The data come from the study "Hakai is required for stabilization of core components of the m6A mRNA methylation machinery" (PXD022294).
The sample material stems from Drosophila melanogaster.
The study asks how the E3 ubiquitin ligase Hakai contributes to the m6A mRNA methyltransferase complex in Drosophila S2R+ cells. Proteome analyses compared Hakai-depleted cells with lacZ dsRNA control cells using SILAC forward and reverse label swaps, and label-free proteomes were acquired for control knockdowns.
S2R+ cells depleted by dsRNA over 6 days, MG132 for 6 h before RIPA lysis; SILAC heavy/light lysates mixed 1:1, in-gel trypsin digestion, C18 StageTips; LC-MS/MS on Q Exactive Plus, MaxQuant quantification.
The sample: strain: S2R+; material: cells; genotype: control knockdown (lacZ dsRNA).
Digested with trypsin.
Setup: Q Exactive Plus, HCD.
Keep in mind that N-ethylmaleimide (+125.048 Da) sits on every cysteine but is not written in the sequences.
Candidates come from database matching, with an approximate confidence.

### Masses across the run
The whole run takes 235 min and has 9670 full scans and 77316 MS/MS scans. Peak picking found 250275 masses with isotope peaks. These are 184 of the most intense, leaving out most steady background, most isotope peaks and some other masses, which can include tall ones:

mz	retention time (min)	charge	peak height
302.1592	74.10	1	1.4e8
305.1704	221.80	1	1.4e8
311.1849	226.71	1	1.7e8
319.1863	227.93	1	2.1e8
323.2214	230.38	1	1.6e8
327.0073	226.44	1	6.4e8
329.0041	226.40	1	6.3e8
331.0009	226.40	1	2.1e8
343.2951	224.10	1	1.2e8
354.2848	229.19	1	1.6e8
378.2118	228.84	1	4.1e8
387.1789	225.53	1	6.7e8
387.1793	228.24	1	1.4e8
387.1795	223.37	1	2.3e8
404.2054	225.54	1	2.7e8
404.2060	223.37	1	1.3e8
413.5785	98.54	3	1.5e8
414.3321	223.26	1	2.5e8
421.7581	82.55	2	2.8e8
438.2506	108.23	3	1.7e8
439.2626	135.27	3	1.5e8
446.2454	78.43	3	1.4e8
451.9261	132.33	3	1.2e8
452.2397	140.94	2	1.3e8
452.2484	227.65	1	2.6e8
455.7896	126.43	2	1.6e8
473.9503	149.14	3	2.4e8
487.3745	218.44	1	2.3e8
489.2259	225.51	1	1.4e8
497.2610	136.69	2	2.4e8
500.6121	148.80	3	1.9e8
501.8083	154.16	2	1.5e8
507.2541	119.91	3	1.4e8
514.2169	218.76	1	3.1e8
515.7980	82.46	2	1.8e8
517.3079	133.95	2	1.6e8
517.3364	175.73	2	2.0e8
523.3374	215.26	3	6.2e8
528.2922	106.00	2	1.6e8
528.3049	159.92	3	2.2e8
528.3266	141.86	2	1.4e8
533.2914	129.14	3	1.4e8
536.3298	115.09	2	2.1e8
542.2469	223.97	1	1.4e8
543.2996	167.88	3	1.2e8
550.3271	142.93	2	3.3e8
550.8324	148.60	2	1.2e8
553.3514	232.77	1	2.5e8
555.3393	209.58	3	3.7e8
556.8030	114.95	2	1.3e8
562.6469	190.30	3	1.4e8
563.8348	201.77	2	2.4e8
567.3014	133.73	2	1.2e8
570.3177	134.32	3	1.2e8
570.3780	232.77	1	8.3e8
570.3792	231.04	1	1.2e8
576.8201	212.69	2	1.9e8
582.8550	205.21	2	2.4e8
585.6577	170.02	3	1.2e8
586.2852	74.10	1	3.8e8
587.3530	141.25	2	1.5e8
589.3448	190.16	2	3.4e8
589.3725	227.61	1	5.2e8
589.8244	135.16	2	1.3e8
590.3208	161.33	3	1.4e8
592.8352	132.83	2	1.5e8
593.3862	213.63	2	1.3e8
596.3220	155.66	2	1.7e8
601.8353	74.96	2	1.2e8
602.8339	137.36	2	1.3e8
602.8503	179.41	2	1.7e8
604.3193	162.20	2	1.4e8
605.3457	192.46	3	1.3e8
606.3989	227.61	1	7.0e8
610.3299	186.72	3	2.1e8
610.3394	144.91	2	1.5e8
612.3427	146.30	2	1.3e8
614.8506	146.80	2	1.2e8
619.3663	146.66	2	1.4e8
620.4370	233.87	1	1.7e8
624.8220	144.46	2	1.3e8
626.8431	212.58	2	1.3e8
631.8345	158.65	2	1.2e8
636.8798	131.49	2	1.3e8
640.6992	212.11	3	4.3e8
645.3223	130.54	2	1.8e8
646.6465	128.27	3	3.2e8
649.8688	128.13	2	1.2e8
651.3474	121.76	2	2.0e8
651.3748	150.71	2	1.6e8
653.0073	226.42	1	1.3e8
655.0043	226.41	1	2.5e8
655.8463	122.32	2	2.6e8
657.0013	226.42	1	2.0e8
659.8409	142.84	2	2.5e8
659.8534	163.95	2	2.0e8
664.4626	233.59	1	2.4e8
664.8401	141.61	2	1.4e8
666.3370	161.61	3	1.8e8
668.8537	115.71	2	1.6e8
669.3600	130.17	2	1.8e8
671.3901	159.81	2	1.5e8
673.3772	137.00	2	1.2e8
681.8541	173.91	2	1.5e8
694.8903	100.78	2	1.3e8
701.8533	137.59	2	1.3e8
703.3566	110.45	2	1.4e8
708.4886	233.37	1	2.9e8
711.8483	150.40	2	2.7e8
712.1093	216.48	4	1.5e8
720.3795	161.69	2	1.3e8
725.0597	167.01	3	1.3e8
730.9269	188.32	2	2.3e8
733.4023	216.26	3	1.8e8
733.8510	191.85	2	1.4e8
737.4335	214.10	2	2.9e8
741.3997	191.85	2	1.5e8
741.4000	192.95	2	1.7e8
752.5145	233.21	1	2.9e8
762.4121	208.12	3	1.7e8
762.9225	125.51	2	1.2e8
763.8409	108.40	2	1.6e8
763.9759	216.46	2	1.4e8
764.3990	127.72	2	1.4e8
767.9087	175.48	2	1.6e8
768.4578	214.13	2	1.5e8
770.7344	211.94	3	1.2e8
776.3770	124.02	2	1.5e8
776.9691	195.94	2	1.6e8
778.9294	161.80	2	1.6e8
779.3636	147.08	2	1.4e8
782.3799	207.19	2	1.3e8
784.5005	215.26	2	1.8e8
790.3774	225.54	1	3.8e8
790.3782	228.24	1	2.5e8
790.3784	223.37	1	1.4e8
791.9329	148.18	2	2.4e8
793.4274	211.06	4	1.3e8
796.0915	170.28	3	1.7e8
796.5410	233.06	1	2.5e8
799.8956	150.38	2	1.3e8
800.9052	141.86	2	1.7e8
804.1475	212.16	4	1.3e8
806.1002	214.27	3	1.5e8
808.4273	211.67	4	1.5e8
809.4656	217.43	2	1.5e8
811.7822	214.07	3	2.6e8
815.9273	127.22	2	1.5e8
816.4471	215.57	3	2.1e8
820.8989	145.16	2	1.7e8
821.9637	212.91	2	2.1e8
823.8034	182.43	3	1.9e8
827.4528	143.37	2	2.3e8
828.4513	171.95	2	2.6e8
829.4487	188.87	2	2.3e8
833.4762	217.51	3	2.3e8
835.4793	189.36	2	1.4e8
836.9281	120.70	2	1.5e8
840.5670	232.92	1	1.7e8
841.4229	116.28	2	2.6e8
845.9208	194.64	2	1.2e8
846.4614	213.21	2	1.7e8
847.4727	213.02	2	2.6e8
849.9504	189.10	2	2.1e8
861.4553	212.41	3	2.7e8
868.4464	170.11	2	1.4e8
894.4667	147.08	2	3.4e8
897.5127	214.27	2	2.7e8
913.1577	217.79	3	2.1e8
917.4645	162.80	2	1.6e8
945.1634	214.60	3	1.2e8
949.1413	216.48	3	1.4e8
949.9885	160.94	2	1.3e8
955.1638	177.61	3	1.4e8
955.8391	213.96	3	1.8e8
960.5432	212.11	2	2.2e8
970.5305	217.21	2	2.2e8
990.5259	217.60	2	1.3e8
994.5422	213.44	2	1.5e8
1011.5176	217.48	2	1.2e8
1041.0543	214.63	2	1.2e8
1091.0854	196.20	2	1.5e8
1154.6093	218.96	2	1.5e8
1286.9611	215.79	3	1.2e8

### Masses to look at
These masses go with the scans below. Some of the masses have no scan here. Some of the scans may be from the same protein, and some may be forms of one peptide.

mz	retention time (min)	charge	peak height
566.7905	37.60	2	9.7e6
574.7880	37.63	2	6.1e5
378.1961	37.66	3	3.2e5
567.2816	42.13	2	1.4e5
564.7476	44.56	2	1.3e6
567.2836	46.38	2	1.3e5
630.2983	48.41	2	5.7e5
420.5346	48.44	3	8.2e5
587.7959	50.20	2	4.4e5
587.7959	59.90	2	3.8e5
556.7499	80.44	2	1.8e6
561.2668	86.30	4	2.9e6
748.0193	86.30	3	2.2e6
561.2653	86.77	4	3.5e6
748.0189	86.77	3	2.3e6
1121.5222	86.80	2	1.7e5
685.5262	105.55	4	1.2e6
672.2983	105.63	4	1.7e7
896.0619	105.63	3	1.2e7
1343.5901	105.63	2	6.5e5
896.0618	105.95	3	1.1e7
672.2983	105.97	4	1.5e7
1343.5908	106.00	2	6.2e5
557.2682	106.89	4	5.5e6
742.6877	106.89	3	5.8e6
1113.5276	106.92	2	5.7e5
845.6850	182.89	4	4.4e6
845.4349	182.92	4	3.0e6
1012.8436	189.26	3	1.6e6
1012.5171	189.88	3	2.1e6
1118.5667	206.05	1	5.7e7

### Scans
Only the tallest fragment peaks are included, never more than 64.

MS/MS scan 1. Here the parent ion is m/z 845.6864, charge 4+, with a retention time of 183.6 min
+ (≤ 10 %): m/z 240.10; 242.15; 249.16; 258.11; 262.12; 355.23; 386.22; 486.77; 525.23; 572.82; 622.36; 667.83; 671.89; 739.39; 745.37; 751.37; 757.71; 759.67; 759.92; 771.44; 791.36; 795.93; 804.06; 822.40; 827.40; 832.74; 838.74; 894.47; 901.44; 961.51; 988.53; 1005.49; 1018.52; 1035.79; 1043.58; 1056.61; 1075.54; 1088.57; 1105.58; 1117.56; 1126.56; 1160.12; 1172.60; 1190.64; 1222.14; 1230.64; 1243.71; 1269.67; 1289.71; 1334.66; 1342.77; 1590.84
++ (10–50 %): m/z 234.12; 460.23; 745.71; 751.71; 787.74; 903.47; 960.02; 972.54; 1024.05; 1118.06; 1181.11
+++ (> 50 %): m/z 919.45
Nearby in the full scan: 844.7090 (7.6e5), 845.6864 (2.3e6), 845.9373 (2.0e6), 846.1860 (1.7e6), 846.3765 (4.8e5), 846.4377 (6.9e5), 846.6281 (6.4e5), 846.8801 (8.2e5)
Candidates, best first:
1. GASKIEEINLDVHAISQLQEQGVPPTNDTFK at M+1 - 90%
From: Alanine--tRNA ligase, cytoplasmic (AlaRS, Q9VLM8)
Fragment matches:
| m/z | ion |
|---|---|
| 822.40 | y7 |
| 919.45 | y8 |
| 460.23 | y8^2 |
| 1018.52 | y9 |
| 1075.54 | y10 |
| 1269.67 | b12 |
| 739.39 | b14^2 |
| 1590.84 | b15 |
| 795.93 | b15^2 |
| 903.47 | b17^2 |
| 960.02 | b18^2 |
| 1024.05 | b19^2 |
| 1088.57 | b20^2 |
| 1181.11 | b22^2 |
| 787.74 | b22^3 |
| 1230.64 | b23^2 |
| 901.44 | y8-18 |
| 894.47 | b17-18^2 |
| 1172.60 | b22-17^2 |
| 1222.14 | b23-17^2 |
| 240.10 | int. QE-18 |
| 242.15 | int. QL |
| 258.11 | int. QE |
| 525.23 | int. PPTND |

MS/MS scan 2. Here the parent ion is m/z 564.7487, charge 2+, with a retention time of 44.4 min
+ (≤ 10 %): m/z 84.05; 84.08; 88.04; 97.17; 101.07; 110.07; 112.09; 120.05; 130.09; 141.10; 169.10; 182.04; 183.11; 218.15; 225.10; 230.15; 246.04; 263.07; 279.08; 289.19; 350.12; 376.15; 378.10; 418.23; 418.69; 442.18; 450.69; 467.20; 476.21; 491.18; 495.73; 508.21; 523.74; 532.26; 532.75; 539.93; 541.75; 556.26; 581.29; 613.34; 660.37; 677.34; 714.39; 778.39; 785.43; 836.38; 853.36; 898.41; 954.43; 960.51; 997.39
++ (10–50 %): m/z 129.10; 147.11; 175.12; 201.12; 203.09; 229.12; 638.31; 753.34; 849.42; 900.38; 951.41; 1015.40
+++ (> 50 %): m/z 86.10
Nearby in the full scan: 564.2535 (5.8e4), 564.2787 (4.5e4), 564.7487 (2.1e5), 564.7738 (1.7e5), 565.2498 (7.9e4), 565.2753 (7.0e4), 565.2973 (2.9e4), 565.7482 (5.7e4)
Candidates, best first:
1. IDM[+15.9949]DGYEAAK - 99%
From: Alanine--tRNA ligase, cytoplasmic (AlaRS, Q9VLM8)
Fragment matches:
| m/z | ion |
|---|---|
| 147.11 | y1 |
| 218.15 | y2 |
| 289.19 | y3 |
| 418.23 | y4 |
| 581.29 | y5 |
| 638.31 | y6 |
| 753.34 | y7 |
| 900.38 | y8 |
| 450.69 | y8^2 |
| 1015.40 | y9 |
| 508.21 | y9^2 |
| 229.12 | b2 |
| 376.15 | b3 |
| 491.18 | b4 |
| 129.10 | y1-18 |
| 130.09 | y1-17 |
| 836.38 | y8-64 |
| 418.69 | y8-64^2 |
| 442.18 | y8-17^2 |
| 951.41 | y9-64 |
| 997.39 | y9-18 |
| 476.21 | y9-64^2 |
| 201.12 | a2 |
| 532.75 | precursor-64^2 |
| 263.07 | int. DM[+15.9949] |
| 378.10 | int. DM[+15.9949]D |
| 84.05 | immonium E-18 |
| 84.08 | immonium K-17 |
| 86.10 | immonium L/I |
| 88.04 | immonium D |

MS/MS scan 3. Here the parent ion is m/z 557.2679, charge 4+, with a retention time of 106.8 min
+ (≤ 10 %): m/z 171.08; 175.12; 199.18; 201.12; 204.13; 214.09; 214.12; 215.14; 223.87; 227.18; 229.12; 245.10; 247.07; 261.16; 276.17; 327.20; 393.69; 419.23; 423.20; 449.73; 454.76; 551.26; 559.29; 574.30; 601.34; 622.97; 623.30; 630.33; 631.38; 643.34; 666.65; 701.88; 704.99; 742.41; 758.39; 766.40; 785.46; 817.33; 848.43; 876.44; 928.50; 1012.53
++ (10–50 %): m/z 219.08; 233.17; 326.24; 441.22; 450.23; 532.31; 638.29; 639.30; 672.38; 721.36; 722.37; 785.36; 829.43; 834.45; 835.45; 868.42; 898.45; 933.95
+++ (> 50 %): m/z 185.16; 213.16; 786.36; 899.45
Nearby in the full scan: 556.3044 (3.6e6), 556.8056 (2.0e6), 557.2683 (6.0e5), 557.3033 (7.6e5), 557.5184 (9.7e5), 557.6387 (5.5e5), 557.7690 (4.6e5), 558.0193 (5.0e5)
Candidates, best first:
1. IDMDGYEAAKHNSYVLSQGK - 90%
From: Alanine--tRNA ligase, cytoplasmic (AlaRS, Q9VLM8)
Fragment matches:
| m/z | ion |
|---|---|
| 204.13 | y2 |
| 419.23 | y4 |
| 532.31 | y5 |
| 631.38 | y6 |
| 701.88 | y13^2 |
| 766.40 | y14^2 |
| 876.44 | y16^2 |
| 933.95 | y17^2 |
| 622.97 | y17^3 |
| 666.65 | y18^3 |
| 704.99 | y19^3 |
| 229.12 | b2 |
| 201.12 | a2 |
| 623.30 | y17^3 isotope |
Probably co-isolated: VLIFSQM[+15.9949]TR [z=2] - y1 175.12, b2 213.16, y2 276.17, b3 326.24, y3 423.20, y4 551.26, y5 638.29, y6 785.36, y7 898.45

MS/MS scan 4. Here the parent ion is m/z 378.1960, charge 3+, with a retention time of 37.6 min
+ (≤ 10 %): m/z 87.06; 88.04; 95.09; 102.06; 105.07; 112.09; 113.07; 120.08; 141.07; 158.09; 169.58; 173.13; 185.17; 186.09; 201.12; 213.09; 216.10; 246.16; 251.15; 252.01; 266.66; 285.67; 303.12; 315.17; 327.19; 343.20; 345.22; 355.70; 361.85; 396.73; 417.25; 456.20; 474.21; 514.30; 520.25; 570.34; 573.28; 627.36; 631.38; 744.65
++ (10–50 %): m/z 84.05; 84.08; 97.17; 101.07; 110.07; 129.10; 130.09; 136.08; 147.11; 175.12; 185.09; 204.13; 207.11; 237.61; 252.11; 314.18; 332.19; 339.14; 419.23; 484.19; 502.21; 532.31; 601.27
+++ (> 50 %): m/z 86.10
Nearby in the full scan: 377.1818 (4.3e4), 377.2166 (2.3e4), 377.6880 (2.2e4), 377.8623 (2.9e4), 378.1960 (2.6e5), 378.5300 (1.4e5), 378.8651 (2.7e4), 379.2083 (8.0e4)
Relative to scan 3, this peptide measures about 1093.48 Da lighter. Recurring here: scan 3's y2, y4, y5 and y6.
Candidates, best first:
1. HNSYVLSQGK - 99%
From: Alanine--tRNA ligase, cytoplasmic (AlaRS, Q9VLM8)
Fragment matches:
| m/z | ion |
|---|---|
| 147.11 | y1 |
| 204.13 | y2 |
| 332.19 | y3 |
| 419.23 | y4 |
| 532.31 | y5 |
| 266.66 | y5^2 |
| 631.38 | y6 |
| 252.11 | b2 |
| 339.14 | b3 |
| 502.21 | b4 |
| 601.27 | b5 |
| 129.10 | y1-18 |
| 130.09 | y1-17 |
| 314.18 | y3-18 |
| 315.17 | y3-17 |
| 514.30 | y5-18 |
| 484.19 | b4-18 |
| 474.21 | a4 |
| 573.28 | a5 |
| 158.09 | int. QG-28 |
| 173.13 | int. LS-28 |
| 186.09 | int. QG |
| 201.12 | int. LS |
| 216.10 | int. SQ |
| 84.05 | immonium Q-17 |
| 84.08 | immonium K-17 |
| 86.10 | immonium L/I |
| 87.06 | immonium N |
| 101.07 | immonium Q |
| 110.07 | immonium H |
| 136.08 | immonium Y |

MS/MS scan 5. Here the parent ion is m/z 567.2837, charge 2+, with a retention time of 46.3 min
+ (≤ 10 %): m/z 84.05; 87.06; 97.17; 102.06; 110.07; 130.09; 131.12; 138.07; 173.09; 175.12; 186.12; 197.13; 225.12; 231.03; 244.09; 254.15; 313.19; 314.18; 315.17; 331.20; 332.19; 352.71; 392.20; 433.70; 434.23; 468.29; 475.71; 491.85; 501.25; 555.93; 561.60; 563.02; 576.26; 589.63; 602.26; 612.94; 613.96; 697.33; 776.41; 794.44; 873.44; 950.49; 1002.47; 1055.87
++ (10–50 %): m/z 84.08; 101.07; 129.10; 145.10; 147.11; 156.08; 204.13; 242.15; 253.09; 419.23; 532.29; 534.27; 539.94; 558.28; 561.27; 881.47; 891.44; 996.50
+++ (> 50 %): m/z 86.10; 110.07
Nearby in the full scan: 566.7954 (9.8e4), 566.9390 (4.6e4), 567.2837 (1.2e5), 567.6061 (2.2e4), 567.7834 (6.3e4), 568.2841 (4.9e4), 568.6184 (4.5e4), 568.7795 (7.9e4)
Compared with scan 4, this peptide measures about 0.99 Da heavier. Recurring here: that scan's y1, y2, y3 and y4. Shifted by that mass: that scan's b2 to 253.09, b5 to 602.26.
Candidates, best first:
1. HN[+0.9840]SYVLSQGK - 99%
From: Alanine--tRNA ligase, cytoplasmic (AlaRS, Q9VLM8)
Fragment matches:
| m/z | ion |
|---|---|
| 147.11 | y1 |
| 204.13 | y2 |
| 332.19 | y3 |
| 419.23 | y4 |
| 794.44 | y7 |
| 881.47 | y8 |
| 996.50 | y9 |
| 253.09 | b2 |
| 602.26 | b5 |
| 129.10 | y1-18 |
| 130.09 | y1-17 |
| 186.12 | y2-18 |
| 314.18 | y3-18 |
| 315.17 | y3-17 |
| 697.33 | b6-18 |
| 558.28 | precursor-18^2 |
| 84.05 | immonium Q-17 |
| 84.08 | immonium K-17 |
| 86.10 | immonium L/I |
| 101.07 | immonium Q |
| 110.07 | immonium H |

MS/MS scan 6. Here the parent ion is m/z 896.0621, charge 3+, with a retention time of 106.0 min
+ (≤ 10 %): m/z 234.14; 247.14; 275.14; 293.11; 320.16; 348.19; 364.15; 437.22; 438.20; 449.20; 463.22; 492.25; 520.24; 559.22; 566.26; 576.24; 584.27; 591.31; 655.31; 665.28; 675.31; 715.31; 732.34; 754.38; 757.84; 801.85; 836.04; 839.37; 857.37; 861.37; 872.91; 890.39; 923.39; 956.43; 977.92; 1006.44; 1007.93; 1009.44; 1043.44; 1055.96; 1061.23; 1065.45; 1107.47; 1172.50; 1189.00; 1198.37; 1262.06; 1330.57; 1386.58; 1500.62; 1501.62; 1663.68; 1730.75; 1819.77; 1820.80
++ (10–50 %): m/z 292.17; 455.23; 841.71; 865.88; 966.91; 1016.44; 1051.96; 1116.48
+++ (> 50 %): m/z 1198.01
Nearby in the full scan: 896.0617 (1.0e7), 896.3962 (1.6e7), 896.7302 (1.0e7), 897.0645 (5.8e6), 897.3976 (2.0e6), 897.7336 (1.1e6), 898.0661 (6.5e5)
Candidates, best first:
1. YKYEAVSDERDSAYNYGVCNSK - 99%
From: Alanine--tRNA ligase, cytoplasmic (AlaRS, Q9VLM8)
Fragment matches:
| m/z | ion |
|---|---|
| 234.14 | y2 |
| 348.19 | y3 |
| 576.24 | y4 |
| 675.31 | y5 |
| 732.34 | y6 |
| 1009.44 | y8 |
| 1172.50 | y9 |
| 1330.57 | y11 |
| 1730.75 | y14 |
| 865.88 | y14^2 |
| 923.39 | y15^2 |
| 966.91 | y16^2 |
| 1016.44 | y17^2 |
| 1051.96 | y18^2 |
| 1116.48 | y19^2 |
| 1198.01 | y20^2 |
| 1262.06 | y21^2 |
| 841.71 | y21^3 |
| 292.17 | b2 |
| 455.23 | b3 |
| 584.27 | b4 |
| 655.31 | b5 |
| 754.38 | b6 |
| 956.43 | b8 |
| 757.84 | b13^2 |
| 839.37 | b14^2 |
| 977.92 | b16^2 |
| 1006.44 | b17^2 |
| 559.22 | y4-17 |
| 715.31 | y6-17 |
| 857.37 | y14-17^2 |
| 1007.93 | y17-17^2 |
| 1043.44 | y18-17^2 |
| 1107.47 | y19-18^2 |
| 1189.00 | y20-18^2 |
| 275.14 | b2-17 |
| 437.22 | b3-18 |
| 438.20 | b3-17 |
| 566.26 | b4-18 |
| 890.39 | precursor-17^3 |
| 293.11 | int. YE |
| 320.16 | int. YGV |
| 364.15 | int. YEA |
| 463.22 | int. YEAV |
| 492.25 | int. KYEA |

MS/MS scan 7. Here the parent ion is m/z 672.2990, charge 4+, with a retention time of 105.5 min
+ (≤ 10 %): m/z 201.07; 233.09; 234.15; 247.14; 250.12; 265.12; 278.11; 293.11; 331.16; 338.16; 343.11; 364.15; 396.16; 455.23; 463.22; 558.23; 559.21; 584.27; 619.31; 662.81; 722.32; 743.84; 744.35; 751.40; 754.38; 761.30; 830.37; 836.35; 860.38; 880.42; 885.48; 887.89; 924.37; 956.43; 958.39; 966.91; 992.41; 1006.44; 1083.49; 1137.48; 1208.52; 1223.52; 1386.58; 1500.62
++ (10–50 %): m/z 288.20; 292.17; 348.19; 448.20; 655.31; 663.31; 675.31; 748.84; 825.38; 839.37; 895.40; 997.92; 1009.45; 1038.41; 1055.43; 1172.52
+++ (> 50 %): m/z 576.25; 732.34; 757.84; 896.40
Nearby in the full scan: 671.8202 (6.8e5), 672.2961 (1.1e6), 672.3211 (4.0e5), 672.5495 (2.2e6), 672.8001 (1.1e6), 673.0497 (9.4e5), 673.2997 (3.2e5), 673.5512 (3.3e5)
Same neutral mass as scan 6, at another charge. Shared peaks include scan 6's b14^2, b17^2, y2, y3, y4, y5, y6 and y16^2.
Candidates, best first:
1. YKYEAVSDERDSAYNYGVCNSK - 99%
From: Alanine--tRNA ligase, cytoplasmic (AlaRS, Q9VLM8)
Fragment matches:
| m/z | ion |
|---|---|
| 234.15 | y2 |
| 348.19 | y3 |
| 576.25 | y4 |
| 675.31 | y5 |
| 338.16 | y5^2 |
| 732.34 | y6 |
| 895.40 | y7 |
| 448.20 | y7^2 |
| 966.91 | y16^2 |
| 292.17 | b2 |
| 455.23 | b3 |
| 584.27 | b4 |
| 655.31 | b5 |
| 754.38 | b6 |
| 956.43 | b8 |
| 722.32 | b12^2 |
| 757.84 | b13^2 |
| 839.37 | b14^2 |
| 896.40 | b15^2 |
| 1006.44 | b17^2 |
| 331.16 | y3-17 |
| 558.23 | y4-18 |
| 559.21 | y4-17 |
| 992.41 | y8-17 |
| 958.39 | y16-17^2 |
| 748.84 | b13-18^2 |
| 830.37 | b14-18^2 |
| 887.89 | b15-17^2 |
| 997.92 | b17-17^2 |
| 250.12 | int. YN-28 |
| 265.12 | int. YE-28 |
| 278.11 | int. YN |
| 293.11 | int. YE |
| 343.11 | int. CN |
| 364.15 | int. YEA |
| 463.22 | int. YEAV |

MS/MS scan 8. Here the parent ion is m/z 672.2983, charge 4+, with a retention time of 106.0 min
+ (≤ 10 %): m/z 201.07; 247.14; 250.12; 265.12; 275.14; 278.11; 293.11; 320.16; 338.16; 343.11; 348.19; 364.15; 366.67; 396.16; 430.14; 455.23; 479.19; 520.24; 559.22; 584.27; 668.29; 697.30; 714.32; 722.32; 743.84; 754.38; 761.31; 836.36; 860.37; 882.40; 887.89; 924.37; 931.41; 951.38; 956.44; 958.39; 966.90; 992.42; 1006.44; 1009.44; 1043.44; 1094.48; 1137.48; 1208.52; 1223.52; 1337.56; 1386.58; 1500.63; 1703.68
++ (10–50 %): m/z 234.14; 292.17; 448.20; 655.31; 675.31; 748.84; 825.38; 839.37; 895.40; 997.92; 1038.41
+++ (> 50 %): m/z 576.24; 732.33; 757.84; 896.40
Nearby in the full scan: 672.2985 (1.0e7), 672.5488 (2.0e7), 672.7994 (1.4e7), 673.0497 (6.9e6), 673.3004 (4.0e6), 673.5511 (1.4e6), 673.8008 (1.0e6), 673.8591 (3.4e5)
Same neutral mass as scan 6, in a different charge state and at about the same time. Recurring here: scan 6's b17^2, y2, y3, y4, y5, y6, y8 and y16^2.
Candidates, best first:
1. YKYEAVSDERDSAYNYGVCNSK - 99%
From: Alanine--tRNA ligase, cytoplasmic (AlaRS, Q9VLM8)
Fragment matches:
| m/z | ion |
|---|---|
| 234.14 | y2 |
| 348.19 | y3 |
| 576.24 | y4 |
| 675.31 | y5 |
| 338.16 | y5^2 |
| 732.33 | y6 |
| 366.67 | y6^2 |
| 895.40 | y7 |
| 448.20 | y7^2 |
| 1009.44 | y8 |
| 966.90 | y16^2 |
| 292.17 | b2 |
| 455.23 | b3 |
| 584.27 | b4 |
| 655.31 | b5 |
| 754.38 | b6 |
| 956.44 | b8 |
| 722.32 | b12^2 |
| 757.84 | b13^2 |
| 839.37 | b14^2 |
| 896.40 | b15^2 |
| 1006.44 | b17^2 |
| 559.22 | y4-17 |
| 714.32 | y6-18 |
| 992.42 | y8-17 |
| 958.39 | y16-17^2 |
| 1043.44 | y18-17^2 |
| 275.14 | b2-17 |
| 748.84 | b13-18^2 |
| 887.89 | b15-17^2 |
| 997.92 | b17-17^2 |
| 250.12 | int. YN-28 |
| 265.12 | int. YE-28 |
| 278.11 | int. YN |
| 293.11 | int. YE |
| 320.16 | int. YGV |
| 343.11 | int. CN |
| 364.15 | int. YEA |
| 430.14 | int. CNS |

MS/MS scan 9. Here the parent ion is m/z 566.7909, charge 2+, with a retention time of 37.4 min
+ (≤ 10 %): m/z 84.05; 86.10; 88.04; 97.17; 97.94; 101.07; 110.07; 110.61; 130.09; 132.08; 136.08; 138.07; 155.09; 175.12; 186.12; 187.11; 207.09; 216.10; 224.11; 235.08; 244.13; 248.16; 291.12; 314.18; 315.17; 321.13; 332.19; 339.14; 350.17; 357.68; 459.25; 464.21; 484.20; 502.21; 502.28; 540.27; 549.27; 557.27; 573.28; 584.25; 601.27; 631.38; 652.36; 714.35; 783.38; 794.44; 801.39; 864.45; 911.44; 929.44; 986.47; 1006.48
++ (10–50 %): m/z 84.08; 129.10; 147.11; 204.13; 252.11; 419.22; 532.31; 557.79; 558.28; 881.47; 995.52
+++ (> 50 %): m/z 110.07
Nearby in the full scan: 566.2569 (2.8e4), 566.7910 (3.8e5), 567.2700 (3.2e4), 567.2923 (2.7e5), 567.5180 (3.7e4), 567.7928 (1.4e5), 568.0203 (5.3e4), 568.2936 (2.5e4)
The same neutral mass as scan 4, at another charge and at about the same time. Shared peaks include that scan's b4, b5, y1, y2, y3, y4, y5 and y6.
Candidates, best first:
1. HNSYVLSQGK - 99%
From: Alanine--tRNA ligase, cytoplasmic (AlaRS, Q9VLM8)
Fragment matches:
| m/z | ion |
|---|---|
| 147.11 | y1 |
| 204.13 | y2 |
| 332.19 | y3 |
| 419.22 | y4 |
| 532.31 | y5 |
| 631.38 | y6 |
| 794.44 | y7 |
| 881.47 | y8 |
| 995.52 | y9 |
| 252.11 | b2 |
| 339.14 | b3 |
| 502.21 | b4 |
| 601.27 | b5 |
| 714.35 | b6 |
| 357.68 | b6^2 |
| 801.39 | b7 |
| 929.44 | b8 |
| 986.47 | b9 |
| 129.10 | y1-18 |
| 130.09 | y1-17 |
| 186.12 | y2-18 |
| 187.11 | y2-17 |
| 314.18 | y3-18 |
| 315.17 | y3-17 |
| 864.45 | y8-17 |
| 235.08 | b2-17 |
| 321.13 | b3-18 |
| 484.20 | b4-18 |
| 584.25 | b5-17 |
| 783.38 | b7-18 |
| 911.44 | b8-18 |
| 224.11 | a2 |
| 573.28 | a5 |
| 557.79 | precursor-18^2 |
| 558.28 | precursor-17^2 |
| 216.10 | int. SQ |
| 350.17 | int. SYV |
| 464.21 | int. NSYV |
| 84.05 | immonium Q-17 |
| 84.08 | immonium K-17 |
| 86.10 | immonium L/I |
| 101.07 | immonium Q |
| 110.07 | immonium H |
| 136.08 | immonium Y |

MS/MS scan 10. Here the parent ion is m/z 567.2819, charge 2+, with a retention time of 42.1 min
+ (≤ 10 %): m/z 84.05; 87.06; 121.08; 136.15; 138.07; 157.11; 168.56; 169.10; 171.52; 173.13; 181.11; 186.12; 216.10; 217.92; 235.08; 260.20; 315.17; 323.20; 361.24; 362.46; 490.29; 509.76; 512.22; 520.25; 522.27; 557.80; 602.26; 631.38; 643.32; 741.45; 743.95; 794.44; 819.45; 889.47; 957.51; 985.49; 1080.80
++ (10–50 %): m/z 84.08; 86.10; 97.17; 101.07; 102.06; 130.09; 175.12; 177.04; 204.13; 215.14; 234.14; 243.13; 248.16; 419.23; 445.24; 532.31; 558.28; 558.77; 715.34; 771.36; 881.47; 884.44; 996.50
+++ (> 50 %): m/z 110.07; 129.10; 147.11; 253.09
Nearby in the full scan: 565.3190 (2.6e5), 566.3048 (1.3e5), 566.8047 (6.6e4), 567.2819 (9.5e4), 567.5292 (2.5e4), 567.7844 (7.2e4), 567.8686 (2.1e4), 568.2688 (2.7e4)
The same precursor as scan 5, but 4 min earlier. The peaks in common include scan 5's b2, b5, y1, y2, y4, y7, y8 and y9.
Candidates, best first:
1. HN[+0.9840]SYVLSQGK - 99%
From: Alanine--tRNA ligase, cytoplasmic (AlaRS, Q9VLM8)
Fragment matches:
| m/z | ion |
|---|---|
| 147.11 | y1 |
| 204.13 | y2 |
| 419.23 | y4 |
| 532.31 | y5 |
| 631.38 | y6 |
| 794.44 | y7 |
| 881.47 | y8 |
| 996.50 | y9 |
| 253.09 | b2 |
| 602.26 | b5 |
| 715.34 | b6 |
| 129.10 | y1-18 |
| 130.09 | y1-17 |
| 186.12 | y2-18 |
| 315.17 | y3-17 |
| 235.08 | b2-18 |
| 558.28 | precursor-18^2 |
| 558.77 | precursor-17^2 |
| 216.10 | int. SQ |
| 84.05 | immonium Q-17 |
| 84.08 | immonium K-17 |
| 86.10 | immonium L/I |
| 101.07 | immonium Q |
| 110.07 | immonium H |

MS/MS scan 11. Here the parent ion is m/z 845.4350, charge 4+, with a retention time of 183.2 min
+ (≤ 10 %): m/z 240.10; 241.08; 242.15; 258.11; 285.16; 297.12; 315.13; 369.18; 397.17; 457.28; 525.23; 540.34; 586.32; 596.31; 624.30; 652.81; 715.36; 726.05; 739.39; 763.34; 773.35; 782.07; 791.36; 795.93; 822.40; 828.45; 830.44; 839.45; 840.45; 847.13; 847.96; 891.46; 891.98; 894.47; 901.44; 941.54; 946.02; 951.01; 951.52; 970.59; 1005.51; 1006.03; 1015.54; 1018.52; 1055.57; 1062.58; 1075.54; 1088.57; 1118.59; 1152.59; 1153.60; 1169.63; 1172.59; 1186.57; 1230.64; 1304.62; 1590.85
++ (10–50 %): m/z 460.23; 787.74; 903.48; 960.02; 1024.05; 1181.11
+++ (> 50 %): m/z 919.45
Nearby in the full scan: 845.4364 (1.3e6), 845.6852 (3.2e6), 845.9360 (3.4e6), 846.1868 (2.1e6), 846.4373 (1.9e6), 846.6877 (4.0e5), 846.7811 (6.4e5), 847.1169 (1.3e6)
Candidates, best first:
1. GASKIEEINLDVHAISQLQEQGVPPTNDTFK - 99%
From: Alanine--tRNA ligase, cytoplasmic (AlaRS, Q9VLM8)
Fragment matches:
| m/z | ion |
|---|---|
| 624.30 | y5 |
| 822.40 | y7 |
| 919.45 | y8 |
| 460.23 | y8^2 |
| 1018.52 | y9 |
| 1075.54 | y10 |
| 457.28 | b5 |
| 586.32 | b6 |
| 715.36 | b7 |
| 828.45 | b8 |
| 1055.57 | b10 |
| 739.39 | b14^2 |
| 1590.85 | b15 |
| 795.93 | b15^2 |
| 839.45 | b16^2 |
| 903.48 | b17^2 |
| 960.02 | b18^2 |
| 1024.05 | b19^2 |
| 1088.57 | b20^2 |
| 726.05 | b20^3 |
| 1152.59 | b21^2 |
| 1181.11 | b22^2 |
| 787.74 | b22^3 |
| 1230.64 | b23^2 |
| 901.44 | y8-18 |
| 1186.57 | y11-17 |
| 830.44 | b16-18^2 |
| 894.47 | b17-18^2 |
| 951.01 | b18-18^2 |
| 1172.59 | b22-17^2 |
| 240.10 | int. QE-18 |
| 242.15 | int. QL |
| 258.11 | int. QE |
| 285.16 | int. QGV |
| 297.12 | int. EQG-18 |
| 315.13 | int. EQG |
| 525.23 | int. PPTND |
| 951.52 | b18-18^2 isotope |

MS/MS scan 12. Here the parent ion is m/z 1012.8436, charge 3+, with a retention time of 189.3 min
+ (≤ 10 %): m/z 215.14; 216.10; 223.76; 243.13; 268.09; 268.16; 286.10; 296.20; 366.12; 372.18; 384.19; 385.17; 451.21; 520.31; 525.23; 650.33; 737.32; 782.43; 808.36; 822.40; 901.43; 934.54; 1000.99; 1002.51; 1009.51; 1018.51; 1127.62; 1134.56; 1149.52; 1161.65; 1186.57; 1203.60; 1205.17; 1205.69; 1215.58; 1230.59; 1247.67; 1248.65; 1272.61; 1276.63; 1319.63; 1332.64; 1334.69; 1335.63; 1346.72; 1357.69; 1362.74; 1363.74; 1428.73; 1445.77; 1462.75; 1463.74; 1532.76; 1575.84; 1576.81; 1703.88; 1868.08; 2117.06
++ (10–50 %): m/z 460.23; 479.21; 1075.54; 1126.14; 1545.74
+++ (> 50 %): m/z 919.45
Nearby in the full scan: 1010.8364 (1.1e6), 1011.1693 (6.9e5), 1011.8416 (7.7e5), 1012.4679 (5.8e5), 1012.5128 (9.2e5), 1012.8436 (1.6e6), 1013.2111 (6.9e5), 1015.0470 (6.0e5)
Candidates, best first:
1. IEEINLDVHAISQLQEQGVPPTNDTFK at M+1 - 50%
2. IEEINLDVHAISQLQ[+0.9840]EQGVPPTNDTFK - 25%
3. IEEINLDVHAISQ[+0.9840]LQEQGVPPTNDTFK - 10%
From: Alanine--tRNA ligase, cytoplasmic (AlaRS, Q9VLM8)
Fragment matches, taking the likeliest candidate:
| m/z | ion |
|---|---|
| 822.40 | y7 |
| 919.45 | y8 |
| 460.23 | y8^2 |
| 1018.51 | y9 |
| 1075.54 | y10 |
| 1203.60 | y11 |
| 1332.64 | y12 |
| 243.13 | b2 |
| 372.18 | b3 |
| 1134.56 | b10 |
| 1247.67 | b11 |
| 1334.69 | b12 |
| 1462.75 | b13 |
| 1575.84 | b14 |
| 1703.88 | b15 |
| 1009.51 | b18^2 |
| 2117.06 | b19 |
| 901.43 | y8-18 |
| 1186.57 | y11-17 |
| 1000.99 | b18-17^2 |
| 215.14 | a2 |
| 216.10 | int. SQ |
| 525.23 | int. PPTND |

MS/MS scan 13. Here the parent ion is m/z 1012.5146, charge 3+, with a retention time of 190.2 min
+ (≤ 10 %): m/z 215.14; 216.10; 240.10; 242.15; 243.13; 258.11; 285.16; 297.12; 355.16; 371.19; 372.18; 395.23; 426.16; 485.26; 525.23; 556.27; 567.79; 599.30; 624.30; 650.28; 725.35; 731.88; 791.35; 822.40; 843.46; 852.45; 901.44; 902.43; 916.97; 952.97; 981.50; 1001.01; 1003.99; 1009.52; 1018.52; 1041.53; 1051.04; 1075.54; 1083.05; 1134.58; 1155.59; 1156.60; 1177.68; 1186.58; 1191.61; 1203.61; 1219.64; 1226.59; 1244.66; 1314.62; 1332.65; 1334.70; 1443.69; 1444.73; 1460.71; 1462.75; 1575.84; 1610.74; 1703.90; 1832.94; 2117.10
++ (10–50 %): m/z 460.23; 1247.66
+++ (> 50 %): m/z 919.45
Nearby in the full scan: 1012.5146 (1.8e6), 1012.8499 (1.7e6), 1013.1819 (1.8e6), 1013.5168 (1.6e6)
Relative to scan 11, the neutral mass is about 343.19 Da lighter. Recurring here: that scan's y5, y7, y8, y8^2, y9 and y10. Shifted by that mass, divided by the ion's charge: scan 11's b6 to 243.13 (b2 here), b7 to 372.18 (b3 here), b8 to 485.26 (b4 here), b14^2 to 567.79 (b10^2 here), b15 to 1247.66 (b11 here).
Candidates, best first:
1. IEEINLDVHAISQLQEQGVPPTNDTFK - 99%
From: Alanine--tRNA ligase, cytoplasmic (AlaRS, Q9VLM8)
Fragment matches:
| m/z | ion |
|---|---|
| 395.23 | y3 |
| 624.30 | y5 |
| 725.35 | y6 |
| 822.40 | y7 |
| 919.45 | y8 |
| 460.23 | y8^2 |
| 1018.52 | y9 |
| 1075.54 | y10 |
| 1203.61 | y11 |
| 1332.65 | y12 |
| 1460.71 | y13 |
| 243.13 | b2 |
| 372.18 | b3 |
| 485.26 | b4 |
| 599.30 | b5 |
| 1134.58 | b10 |
| 567.79 | b10^2 |
| 1247.66 | b11 |
| 1334.70 | b12 |
| 1462.75 | b13 |
| 731.88 | b13^2 |
| 1575.84 | b14 |
| 1703.90 | b15 |
| 852.45 | b15^2 |
| 1832.94 | b16 |
| 916.97 | b16^2 |
| 1009.52 | b18^2 |
| 2117.10 | b19 |
| 901.44 | y8-18 |
| 902.43 | y8-17 |
| 1186.58 | y11-17 |
| 1314.62 | y12-18 |
| 1443.69 | y13-17 |
| 1444.73 | b13-18 |
| 1001.01 | b18-17^2 |
| 215.14 | a2 |
| 216.10 | int. SQ |
| 240.10 | int. QE-18 |
| 242.15 | int. QL |
| 258.11 | int. QE |
| 285.16 | int. QGV |
| 371.19 | int. LQE |
| 525.23 | int. PPTND |

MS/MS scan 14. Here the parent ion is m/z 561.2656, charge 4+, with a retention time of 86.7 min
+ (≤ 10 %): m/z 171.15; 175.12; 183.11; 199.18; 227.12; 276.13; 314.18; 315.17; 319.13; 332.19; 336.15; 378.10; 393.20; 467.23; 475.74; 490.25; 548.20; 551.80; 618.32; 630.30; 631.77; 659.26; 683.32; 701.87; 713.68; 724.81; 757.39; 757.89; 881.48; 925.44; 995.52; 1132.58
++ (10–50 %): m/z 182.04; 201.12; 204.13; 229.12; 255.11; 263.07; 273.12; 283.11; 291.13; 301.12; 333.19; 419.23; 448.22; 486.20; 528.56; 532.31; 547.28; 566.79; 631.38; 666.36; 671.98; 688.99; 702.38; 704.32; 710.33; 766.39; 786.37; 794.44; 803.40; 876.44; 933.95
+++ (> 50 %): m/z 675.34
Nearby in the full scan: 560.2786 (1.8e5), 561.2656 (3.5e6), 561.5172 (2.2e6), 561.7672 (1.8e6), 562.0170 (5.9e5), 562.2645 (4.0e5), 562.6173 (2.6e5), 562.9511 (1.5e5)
Compared with scan 3, the neutral mass is about 15.99 Da heavier. The peaks in common include that scan's y2, y4, y5, y6, y13^2, y14^2, y16^2 and y17^2. Shifted by that mass, divided by the ion's charge: that scan's y18^3 to 671.98, y19^3 to 710.33.
Candidates, best first:
1. IDM[+15.9949]DGYEAAKHNSYVLSQGK - 99%
From: Alanine--tRNA ligase, cytoplasmic (AlaRS, Q9VLM8)
Fragment matches:
| m/z | ion |
|---|---|
| 204.13 | y2 |
| 332.19 | y3 |
| 419.23 | y4 |
| 532.31 | y5 |
| 631.38 | y6 |
| 794.44 | y7 |
| 881.48 | y8 |
| 995.52 | y9 |
| 1132.58 | y10 |
| 566.79 | y10^2 |
| 666.36 | y12^2 |
| 701.87 | y13^2 |
| 766.39 | y14^2 |
| 876.44 | y16^2 |
| 933.95 | y17^2 |
| 671.98 | y18^3 |
| 710.33 | y19^3 |
| 229.12 | b2 |
| 548.20 | b5 |
| 724.81 | b13^2 |
| 314.18 | y3-18 |
| 315.17 | y3-17 |
| 757.39 | y14-18^2 |
| 757.89 | y14-17^2 |
| 925.44 | y17-17^2 |
| 201.12 | a2 |
| 378.10 | int. DM[+15.9949]D |
| 702.38 | y13^2 isotope |

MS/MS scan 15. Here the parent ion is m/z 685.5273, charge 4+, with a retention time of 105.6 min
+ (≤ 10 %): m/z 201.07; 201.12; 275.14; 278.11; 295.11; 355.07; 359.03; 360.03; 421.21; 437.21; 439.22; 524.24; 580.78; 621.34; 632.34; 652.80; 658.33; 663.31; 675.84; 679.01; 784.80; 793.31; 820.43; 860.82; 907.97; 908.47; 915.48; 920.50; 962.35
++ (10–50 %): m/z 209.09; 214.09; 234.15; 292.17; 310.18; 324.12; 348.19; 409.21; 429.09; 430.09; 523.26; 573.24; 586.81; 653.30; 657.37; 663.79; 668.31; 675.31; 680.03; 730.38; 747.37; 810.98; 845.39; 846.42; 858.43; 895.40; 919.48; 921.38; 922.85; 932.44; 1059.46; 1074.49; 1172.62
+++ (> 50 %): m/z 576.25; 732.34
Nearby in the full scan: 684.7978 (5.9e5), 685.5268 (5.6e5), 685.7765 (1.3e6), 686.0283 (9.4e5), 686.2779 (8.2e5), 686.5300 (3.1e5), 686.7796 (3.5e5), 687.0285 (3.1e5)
Candidates, best first:
1. YKYEAVSDERDSAYNYGVCNSK, carrying an iron(III) ion in place of three protons (+52.911 Da) at an undetermined site - 40%
2. another sequence or form - 60%
From: Alanine--tRNA ligase, cytoplasmic (AlaRS, Q9VLM8), if the peptide is right
Fragment matches:
| m/z | ion |
|---|---|
| 234.15 | y2 |
| 348.19 | y3 |
| 576.25 | y4 |
| 675.31 | y5 |
| 732.34 | y6 |
| 895.40 | y7 |
| 292.17 | b2 |
| 421.21 | b7^2 |
| 922.85 | b15^2 |
| 275.14 | b2-17 |

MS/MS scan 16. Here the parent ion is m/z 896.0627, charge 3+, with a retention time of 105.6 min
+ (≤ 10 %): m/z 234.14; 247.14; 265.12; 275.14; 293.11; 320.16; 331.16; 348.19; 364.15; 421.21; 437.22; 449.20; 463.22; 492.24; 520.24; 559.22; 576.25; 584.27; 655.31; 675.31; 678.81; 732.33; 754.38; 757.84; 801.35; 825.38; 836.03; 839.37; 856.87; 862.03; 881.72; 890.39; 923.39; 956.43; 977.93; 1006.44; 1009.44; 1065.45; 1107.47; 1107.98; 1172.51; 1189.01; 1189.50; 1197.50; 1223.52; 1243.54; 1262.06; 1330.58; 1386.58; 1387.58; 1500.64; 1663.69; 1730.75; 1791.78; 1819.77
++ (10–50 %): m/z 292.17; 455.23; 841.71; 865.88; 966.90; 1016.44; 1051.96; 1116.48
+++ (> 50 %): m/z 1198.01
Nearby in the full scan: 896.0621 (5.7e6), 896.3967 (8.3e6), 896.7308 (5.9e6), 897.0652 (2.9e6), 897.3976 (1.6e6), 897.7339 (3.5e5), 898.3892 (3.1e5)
The same neutral mass as scan 7, in a different charge state and at about the same time. The peaks in common include that scan's b14^2, b17^2, y2, y3, y4, y5, y6 and y16^2.
Candidates, best first:
1. YKYEAVSDERDSAYNYGVCNSK - 99%
From: Alanine--tRNA ligase, cytoplasmic (AlaRS, Q9VLM8)
Fragment matches:
| m/z | ion |
|---|---|
| 234.14 | y2 |
| 348.19 | y3 |
| 576.25 | y4 |
| 675.31 | y5 |
| 732.33 | y6 |
| 1009.44 | y8 |
| 1172.51 | y9 |
| 1243.54 | y10 |
| 1330.58 | y11 |
| 801.35 | y13^2 |
| 1730.75 | y14 |
| 865.88 | y14^2 |
| 923.39 | y15^2 |
| 966.90 | y16^2 |
| 1016.44 | y17^2 |
| 1051.96 | y18^2 |
| 1116.48 | y19^2 |
| 1198.01 | y20^2 |
| 1262.06 | y21^2 |
| 841.71 | y21^3 |
| 292.17 | b2 |
| 455.23 | b3 |
| 584.27 | b4 |
| 655.31 | b5 |
| 754.38 | b6 |
| 421.21 | b7^2 |
| 956.43 | b8 |
| 678.81 | b11^2 |
| 757.84 | b13^2 |
| 839.37 | b14^2 |
| 1791.78 | b15 |
| 977.93 | b16^2 |
| 1006.44 | b17^2 |
| 331.16 | y3-17 |
| 559.22 | y4-17 |
| 856.87 | y14-18^2 |
| 1107.47 | y19-18^2 |
| 1107.98 | y19-17^2 |
| 1189.01 | y20-18^2 |
| 1189.50 | y20-17^2 |
| 275.14 | b2-17 |
| 437.22 | b3-18 |
| 890.39 | precursor-17^3 |
| 265.12 | int. YE-28 |
| 293.11 | int. YE |
| 320.16 | int. YGV |
| 364.15 | int. YEA |
| 463.22 | int. YEAV |
| 492.24 | int. KYEA |

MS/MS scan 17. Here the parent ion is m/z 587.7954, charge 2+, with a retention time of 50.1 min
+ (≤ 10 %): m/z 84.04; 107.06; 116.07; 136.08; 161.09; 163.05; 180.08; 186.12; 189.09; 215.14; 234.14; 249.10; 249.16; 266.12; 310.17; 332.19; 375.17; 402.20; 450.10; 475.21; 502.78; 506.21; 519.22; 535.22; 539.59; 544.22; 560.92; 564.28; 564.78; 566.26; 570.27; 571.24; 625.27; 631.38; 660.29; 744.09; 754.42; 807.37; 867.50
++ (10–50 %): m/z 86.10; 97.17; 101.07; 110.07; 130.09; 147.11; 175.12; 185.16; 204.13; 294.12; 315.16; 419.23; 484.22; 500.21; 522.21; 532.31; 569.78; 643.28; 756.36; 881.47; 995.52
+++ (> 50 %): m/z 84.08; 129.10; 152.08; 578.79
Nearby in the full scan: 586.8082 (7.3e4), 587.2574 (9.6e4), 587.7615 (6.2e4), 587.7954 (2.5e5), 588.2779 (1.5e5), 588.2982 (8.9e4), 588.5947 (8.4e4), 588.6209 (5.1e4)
Relative to scan 9, this peptide measures about 42.01 Da heavier. The peaks in common include that scan's y1, y2, y3, y4, y5, y6, y8 and y9. Shifted by that mass: scan 9's b2 to 294.12, b4 to 544.22, b5 to 643.28, b6 to 756.36.
Candidates, best first:
1. [+42.0106]-HNSYVLSQGK - 90%
From: Alanine--tRNA ligase, cytoplasmic (AlaRS, Q9VLM8)
Fragment matches:
| m/z | ion |
|---|---|
| 147.11 | y1 |
| 204.13 | y2 |
| 332.19 | y3 |
| 419.23 | y4 |
| 532.31 | y5 |
| 631.38 | y6 |
| 881.47 | y8 |
| 995.52 | y9 |
| 180.08 | b1 |
| 294.12 | b2 |
| 544.22 | b4 |
| 643.28 | b5 |
| 756.36 | b6 |
| 129.10 | y1-18 |
| 130.09 | y1-17 |
| 186.12 | y2-18 |
| 315.16 | y3-17 |
| 402.20 | y4-17 |
| 625.27 | b5-18 |
| 152.08 | a1 |
| 266.12 | a2 |
| 578.79 | precursor-18^2 |
| 84.04 | immonium Q-17 |
| 84.08 | immonium K-17 |
| 86.10 | immonium L/I |
| 101.07 | immonium Q |
| 110.07 | immonium H |
| 136.08 | immonium Y |

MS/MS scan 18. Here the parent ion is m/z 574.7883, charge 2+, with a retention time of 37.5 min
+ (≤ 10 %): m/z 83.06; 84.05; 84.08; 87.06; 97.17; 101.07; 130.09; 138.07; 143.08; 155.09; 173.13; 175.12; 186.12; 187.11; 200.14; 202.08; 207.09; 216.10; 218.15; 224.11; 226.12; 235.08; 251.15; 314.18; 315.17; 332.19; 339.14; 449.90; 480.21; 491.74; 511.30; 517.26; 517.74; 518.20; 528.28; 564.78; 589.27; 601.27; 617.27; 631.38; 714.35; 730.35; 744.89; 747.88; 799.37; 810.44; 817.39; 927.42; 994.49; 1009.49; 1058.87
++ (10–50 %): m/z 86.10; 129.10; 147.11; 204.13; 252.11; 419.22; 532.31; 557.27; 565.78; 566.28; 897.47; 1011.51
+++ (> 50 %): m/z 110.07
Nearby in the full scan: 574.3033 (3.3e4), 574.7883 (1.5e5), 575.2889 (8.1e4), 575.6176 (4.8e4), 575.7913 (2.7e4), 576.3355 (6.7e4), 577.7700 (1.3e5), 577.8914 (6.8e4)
Candidates, best first: no reliable match

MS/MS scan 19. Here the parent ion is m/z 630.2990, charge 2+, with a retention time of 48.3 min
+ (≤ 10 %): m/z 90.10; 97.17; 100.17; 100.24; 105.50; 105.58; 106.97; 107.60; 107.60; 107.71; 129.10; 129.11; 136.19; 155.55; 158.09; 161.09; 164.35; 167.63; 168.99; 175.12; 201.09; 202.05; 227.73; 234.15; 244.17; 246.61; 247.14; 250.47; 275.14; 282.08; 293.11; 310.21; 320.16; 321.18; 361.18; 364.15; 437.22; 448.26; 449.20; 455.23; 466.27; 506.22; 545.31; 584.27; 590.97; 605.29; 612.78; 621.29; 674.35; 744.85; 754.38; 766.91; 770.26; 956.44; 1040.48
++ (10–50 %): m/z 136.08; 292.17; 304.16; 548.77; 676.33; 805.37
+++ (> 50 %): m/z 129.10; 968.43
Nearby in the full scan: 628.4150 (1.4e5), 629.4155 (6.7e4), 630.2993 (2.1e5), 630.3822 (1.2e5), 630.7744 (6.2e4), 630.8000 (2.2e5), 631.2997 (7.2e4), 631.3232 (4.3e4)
Compared with scan 8, this peptide measures about 1426.58 Da lighter. Shared peaks include that scan's b2, b3, b4, b6 and b8.
Candidates, best first:
1. YKYEAVSDER - 99%
From: Alanine--tRNA ligase, cytoplasmic (AlaRS, Q9VLM8)
Fragment matches:
| m/z | ion |
|---|---|
| 175.12 | y1 |
| 304.16 | y2 |
| 506.22 | y4 |
| 605.29 | y5 |
| 676.33 | y6 |
| 805.37 | y7 |
| 968.43 | y8 |
| 548.77 | y9^2 |
| 292.17 | b2 |
| 455.23 | b3 |
| 584.27 | b4 |
| 754.38 | b6 |
| 956.44 | b8 |
| 158.09 | y1-17 |
| 275.14 | b2-17 |
| 437.22 | b3-18 |
| 621.29 | precursor-18^2 |
| 201.09 | int. EA |
| 293.11 | int. YE |
| 364.15 | int. YEA |
| 136.08 | immonium Y |

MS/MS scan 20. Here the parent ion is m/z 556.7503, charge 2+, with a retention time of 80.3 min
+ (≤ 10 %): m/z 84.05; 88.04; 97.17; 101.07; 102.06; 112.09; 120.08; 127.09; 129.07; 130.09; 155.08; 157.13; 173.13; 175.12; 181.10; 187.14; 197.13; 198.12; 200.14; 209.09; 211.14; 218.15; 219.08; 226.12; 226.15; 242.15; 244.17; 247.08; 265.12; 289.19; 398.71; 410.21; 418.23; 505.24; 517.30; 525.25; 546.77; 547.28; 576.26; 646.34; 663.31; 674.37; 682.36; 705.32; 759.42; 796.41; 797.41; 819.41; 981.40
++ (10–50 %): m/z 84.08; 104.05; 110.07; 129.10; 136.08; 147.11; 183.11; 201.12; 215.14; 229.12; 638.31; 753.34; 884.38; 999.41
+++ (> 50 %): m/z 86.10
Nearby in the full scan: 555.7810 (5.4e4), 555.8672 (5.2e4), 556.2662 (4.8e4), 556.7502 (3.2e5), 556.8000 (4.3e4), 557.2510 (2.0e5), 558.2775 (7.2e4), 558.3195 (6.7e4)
Compared with scan 2, the neutral mass is about 16.00 Da lighter. Shared peaks include scan 2's b2, y1, y2, y3, y4, y6 and y7. Moved by the same mass: scan 2's y8 to 884.38, y9 to 999.41.
Candidates, best first:
1. IDMDGYEAAK - 99%
From: Alanine--tRNA ligase, cytoplasmic (AlaRS, Q9VLM8)
Fragment matches:
| m/z | ion |
|---|---|
| 147.11 | y1 |
| 218.15 | y2 |
| 289.19 | y3 |
| 418.23 | y4 |
| 638.31 | y6 |
| 753.34 | y7 |
| 884.38 | y8 |
| 999.41 | y9 |
| 229.12 | b2 |
| 129.10 | y1-18 |
| 130.09 | y1-17 |
| 200.14 | y2-18 |
| 981.40 | y9-18 |
| 201.12 | a2 |
| 219.08 | int. DM-28 |
| 247.08 | int. DM |
| 84.05 | immonium E-18 |
| 84.08 | immonium K-17 |
| 86.10 | immonium L/I |
| 88.04 | immonium D |
| 102.06 | immonium E |
| 104.05 | immonium M |
| 136.08 | immonium Y |

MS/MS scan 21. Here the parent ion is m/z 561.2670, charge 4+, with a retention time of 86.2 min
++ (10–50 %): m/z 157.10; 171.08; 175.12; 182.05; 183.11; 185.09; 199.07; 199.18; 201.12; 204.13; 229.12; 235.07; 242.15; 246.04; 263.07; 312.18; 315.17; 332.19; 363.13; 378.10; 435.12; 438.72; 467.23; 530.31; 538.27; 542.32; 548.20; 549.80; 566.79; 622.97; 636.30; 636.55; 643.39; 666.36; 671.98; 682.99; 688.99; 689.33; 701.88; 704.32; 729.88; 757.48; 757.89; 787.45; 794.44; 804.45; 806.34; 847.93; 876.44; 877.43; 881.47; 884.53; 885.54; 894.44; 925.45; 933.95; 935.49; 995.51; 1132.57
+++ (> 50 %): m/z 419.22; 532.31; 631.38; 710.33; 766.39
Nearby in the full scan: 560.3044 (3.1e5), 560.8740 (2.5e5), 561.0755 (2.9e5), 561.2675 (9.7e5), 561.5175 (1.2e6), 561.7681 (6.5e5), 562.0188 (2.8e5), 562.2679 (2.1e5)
The same precursor as scan 14. Shared peaks include scan 14's y10^2, y12^2, y13^2, y14^2, y16^2, y17^2, y18^3 and y19^3.
Candidates, best first:
1. IDM[+15.9949]DGYEAAKHNSYVLSQGK - 99%
From: Alanine--tRNA ligase, cytoplasmic (AlaRS, Q9VLM8)
Fragment matches:
| m/z | ion |
|---|---|
| 204.13 | y2 |
| 332.19 | y3 |
| 419.22 | y4 |
| 532.31 | y5 |
| 631.38 | y6 |
| 794.44 | y7 |
| 881.47 | y8 |
| 995.51 | y9 |
| 1132.57 | y10 |
| 566.79 | y10^2 |
| 666.36 | y12^2 |
| 701.88 | y13^2 |
| 766.39 | y14^2 |
| 847.93 | y15^2 |
| 876.44 | y16^2 |
| 933.95 | y17^2 |
| 622.97 | y17^3 |
| 671.98 | y18^3 |
| 710.33 | y19^3 |
| 229.12 | b2 |
| 548.20 | b5 |
| 806.34 | b14^2 |
| 315.17 | y3-17 |
| 201.12 | a2 |
| 235.07 | int. DM[+15.9949]-28 |
| 263.07 | int. DM[+15.9949] |
| 378.10 | int. DM[+15.9949]D |
| 435.12 | int. DM[+15.9949]DG |

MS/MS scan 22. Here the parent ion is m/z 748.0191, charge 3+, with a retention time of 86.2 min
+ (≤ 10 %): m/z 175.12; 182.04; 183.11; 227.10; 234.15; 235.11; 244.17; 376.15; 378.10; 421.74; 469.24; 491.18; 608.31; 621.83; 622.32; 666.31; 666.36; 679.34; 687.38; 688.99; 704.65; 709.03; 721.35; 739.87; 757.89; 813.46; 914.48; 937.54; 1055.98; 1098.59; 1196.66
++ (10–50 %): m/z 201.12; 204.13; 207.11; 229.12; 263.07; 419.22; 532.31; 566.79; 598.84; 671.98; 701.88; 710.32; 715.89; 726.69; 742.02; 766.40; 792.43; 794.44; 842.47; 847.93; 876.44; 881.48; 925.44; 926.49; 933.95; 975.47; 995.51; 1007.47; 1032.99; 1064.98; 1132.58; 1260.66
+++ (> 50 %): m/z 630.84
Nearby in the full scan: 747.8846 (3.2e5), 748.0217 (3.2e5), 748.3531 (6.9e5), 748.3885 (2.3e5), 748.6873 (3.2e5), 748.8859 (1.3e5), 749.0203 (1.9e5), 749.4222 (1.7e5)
Same neutral mass as scan 14, in a different charge state. Recurring here: that scan's y10^2, y12^2, y13^2, y14^2, y16^2, y17^2, y18^3 and y19^3.
Candidates, best first:
1. IDM[+15.9949]DGYEAAKHNSYVLSQGK - 99%
From: Alanine--tRNA ligase, cytoplasmic (AlaRS, Q9VLM8)
Fragment matches:
| m/z | ion |
|---|---|
| 204.13 | y2 |
| 419.22 | y4 |
| 532.31 | y5 |
| 794.44 | y7 |
| 881.48 | y8 |
| 995.51 | y9 |
| 1132.58 | y10 |
| 566.79 | y10^2 |
| 1260.66 | y11 |
| 630.84 | y11^2 |
| 666.36 | y12^2 |
| 701.88 | y13^2 |
| 766.40 | y14^2 |
| 847.93 | y15^2 |
| 876.44 | y16^2 |
| 933.95 | y17^2 |
| 1007.47 | y18^2 |
| 671.98 | y18^3 |
| 1064.98 | y19^2 |
| 710.32 | y19^3 |
| 229.12 | b2 |
| 376.15 | b3 |
| 491.18 | b4 |
| 621.83 | y11-18^2 |
| 622.32 | y11-17^2 |
| 757.89 | y14-17^2 |
| 925.44 | y17-17^2 |
| 975.47 | y18-64^2 |
| 1032.99 | y19-64^2 |
| 1055.98 | y19-18^2 |
| 201.12 | a2 |
| 726.69 | precursor-64^3 |
| 742.02 | precursor-18^3 |
| 263.07 | int. DM[+15.9949] |
| 378.10 | int. DM[+15.9949]D |

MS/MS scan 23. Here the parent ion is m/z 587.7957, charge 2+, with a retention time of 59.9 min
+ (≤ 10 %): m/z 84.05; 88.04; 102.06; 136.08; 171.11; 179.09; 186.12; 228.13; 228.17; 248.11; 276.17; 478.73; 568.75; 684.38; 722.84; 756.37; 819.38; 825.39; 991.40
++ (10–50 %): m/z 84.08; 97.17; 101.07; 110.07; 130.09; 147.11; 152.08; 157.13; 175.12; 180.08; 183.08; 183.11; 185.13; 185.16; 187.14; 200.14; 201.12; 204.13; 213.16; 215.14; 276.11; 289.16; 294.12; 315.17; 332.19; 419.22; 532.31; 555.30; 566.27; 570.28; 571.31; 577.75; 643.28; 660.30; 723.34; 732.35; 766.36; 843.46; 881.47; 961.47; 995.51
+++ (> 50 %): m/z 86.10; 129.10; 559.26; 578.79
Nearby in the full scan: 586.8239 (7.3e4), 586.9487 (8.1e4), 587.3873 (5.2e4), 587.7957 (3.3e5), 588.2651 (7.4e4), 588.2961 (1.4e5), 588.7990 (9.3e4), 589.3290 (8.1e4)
The same precursor as scan 17, but 10 min later. Shared peaks include that scan's b6, y1, y2, y3, y4, y5, y8 and y9.
Candidates, best first:
1. [+42.0106]-HNSYVLSQGK - 85%
2. another sequence or form - 15%
From: Alanine--tRNA ligase, cytoplasmic (AlaRS, Q9VLM8)
Fragment matches:
| m/z | ion |
|---|---|
| 147.11 | y1 |
| 204.13 | y2 |
| 332.19 | y3 |
| 419.22 | y4 |
| 532.31 | y5 |
| 881.47 | y8 |
| 995.51 | y9 |
| 180.08 | b1 |
| 294.12 | b2 |
| 643.28 | b5 |
| 756.37 | b6 |
| 129.10 | y1-18 |
| 130.09 | y1-17 |
| 186.12 | y2-18 |
| 315.17 | y3-17 |
| 276.11 | b2-18 |
| 825.39 | b7-18 |
| 152.08 | a1 |
| 578.79 | precursor-18^2 |
| 183.11 | int. LS-18 |
| 185.16 | int. VL-28 |
| 201.12 | int. LS |
| 213.16 | int. VL |
| 84.05 | immonium Q-17 |
| 84.08 | immonium K-17 |
| 86.10 | immonium L/I |
| 101.07 | immonium Q |
| 110.07 | immonium H |
| 136.08 | immonium Y |

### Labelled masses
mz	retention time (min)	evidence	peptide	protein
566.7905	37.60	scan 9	HNSYVLSQGK	AlaRS
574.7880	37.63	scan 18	unassigned	-
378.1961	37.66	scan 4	HNSYVLSQGK	AlaRS
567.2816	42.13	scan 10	HN[+0.9840]SYVLSQGK	AlaRS
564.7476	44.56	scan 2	IDM[+15.9949]DGYEAAK	AlaRS
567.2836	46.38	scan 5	HN[+0.9840]SYVLSQGK	AlaRS
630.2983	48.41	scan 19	YKYEAVSDER	AlaRS
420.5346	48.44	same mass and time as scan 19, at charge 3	YKYEAVSDER	AlaRS
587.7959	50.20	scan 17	[+42.0106]-HNSYVLSQGK	AlaRS
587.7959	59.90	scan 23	[+42.0106]-HNSYVLSQGK	AlaRS
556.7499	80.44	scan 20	IDMDGYEAAK	AlaRS
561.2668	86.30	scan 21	IDM[+15.9949]DGYEAAKHNSYVLSQGK	AlaRS
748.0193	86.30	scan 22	IDM[+15.9949]DGYEAAKHNSYVLSQGK	AlaRS
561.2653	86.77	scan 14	IDM[+15.9949]DGYEAAKHNSYVLSQGK	AlaRS
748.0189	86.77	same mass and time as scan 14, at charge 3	IDM[+15.9949]DGYEAAKHNSYVLSQGK	AlaRS
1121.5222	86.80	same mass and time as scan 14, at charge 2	IDM[+15.9949]DGYEAAKHNSYVLSQGK	AlaRS
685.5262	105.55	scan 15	YKYEAVSDERDSAYNYGVCNSK with an iron(III) ion in place of three protons (+52.911 Da) (unlocalised) (only a guess)	AlaRS, if the peptide is right
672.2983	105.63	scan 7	YKYEAVSDERDSAYNYGVCNSK	AlaRS
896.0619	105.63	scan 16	YKYEAVSDERDSAYNYGVCNSK	AlaRS
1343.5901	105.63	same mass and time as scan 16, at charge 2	YKYEAVSDERDSAYNYGVCNSK	AlaRS
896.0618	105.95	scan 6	YKYEAVSDERDSAYNYGVCNSK	AlaRS
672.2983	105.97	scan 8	YKYEAVSDERDSAYNYGVCNSK	AlaRS
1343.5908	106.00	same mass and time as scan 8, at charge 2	YKYEAVSDERDSAYNYGVCNSK	AlaRS
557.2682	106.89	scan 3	IDMDGYEAAKHNSYVLSQGK	AlaRS
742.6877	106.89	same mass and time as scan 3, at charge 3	IDMDGYEAAKHNSYVLSQGK	AlaRS
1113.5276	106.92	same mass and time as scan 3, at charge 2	IDMDGYEAAKHNSYVLSQGK	AlaRS
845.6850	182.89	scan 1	GASKIEEINLDVHAISQLQEQGVPPTNDTFK at M+1	AlaRS
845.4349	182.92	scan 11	GASKIEEINLDVHAISQLQEQGVPPTNDTFK	AlaRS
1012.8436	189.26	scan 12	IEEINLDVHAISQLQEQGVPPTNDTFK at M+1 (modification uncertain)	AlaRS
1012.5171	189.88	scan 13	IEEINLDVHAISQLQEQGVPPTNDTFK	AlaRS
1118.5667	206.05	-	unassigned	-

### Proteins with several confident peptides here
- Scans 1, 2, 3, 4, 5, 6, 7, 8, 9, 10, 11, 12, 13, 14, 16, 17, 19, 20, 21, 22 and 23: 7 peptides of Alanine--tRNA ligase, cytoplasmic (AlaRS, Q9VLM8). These scans cover residues 435-507 of its 966 residues. Scan 15 may belong here too.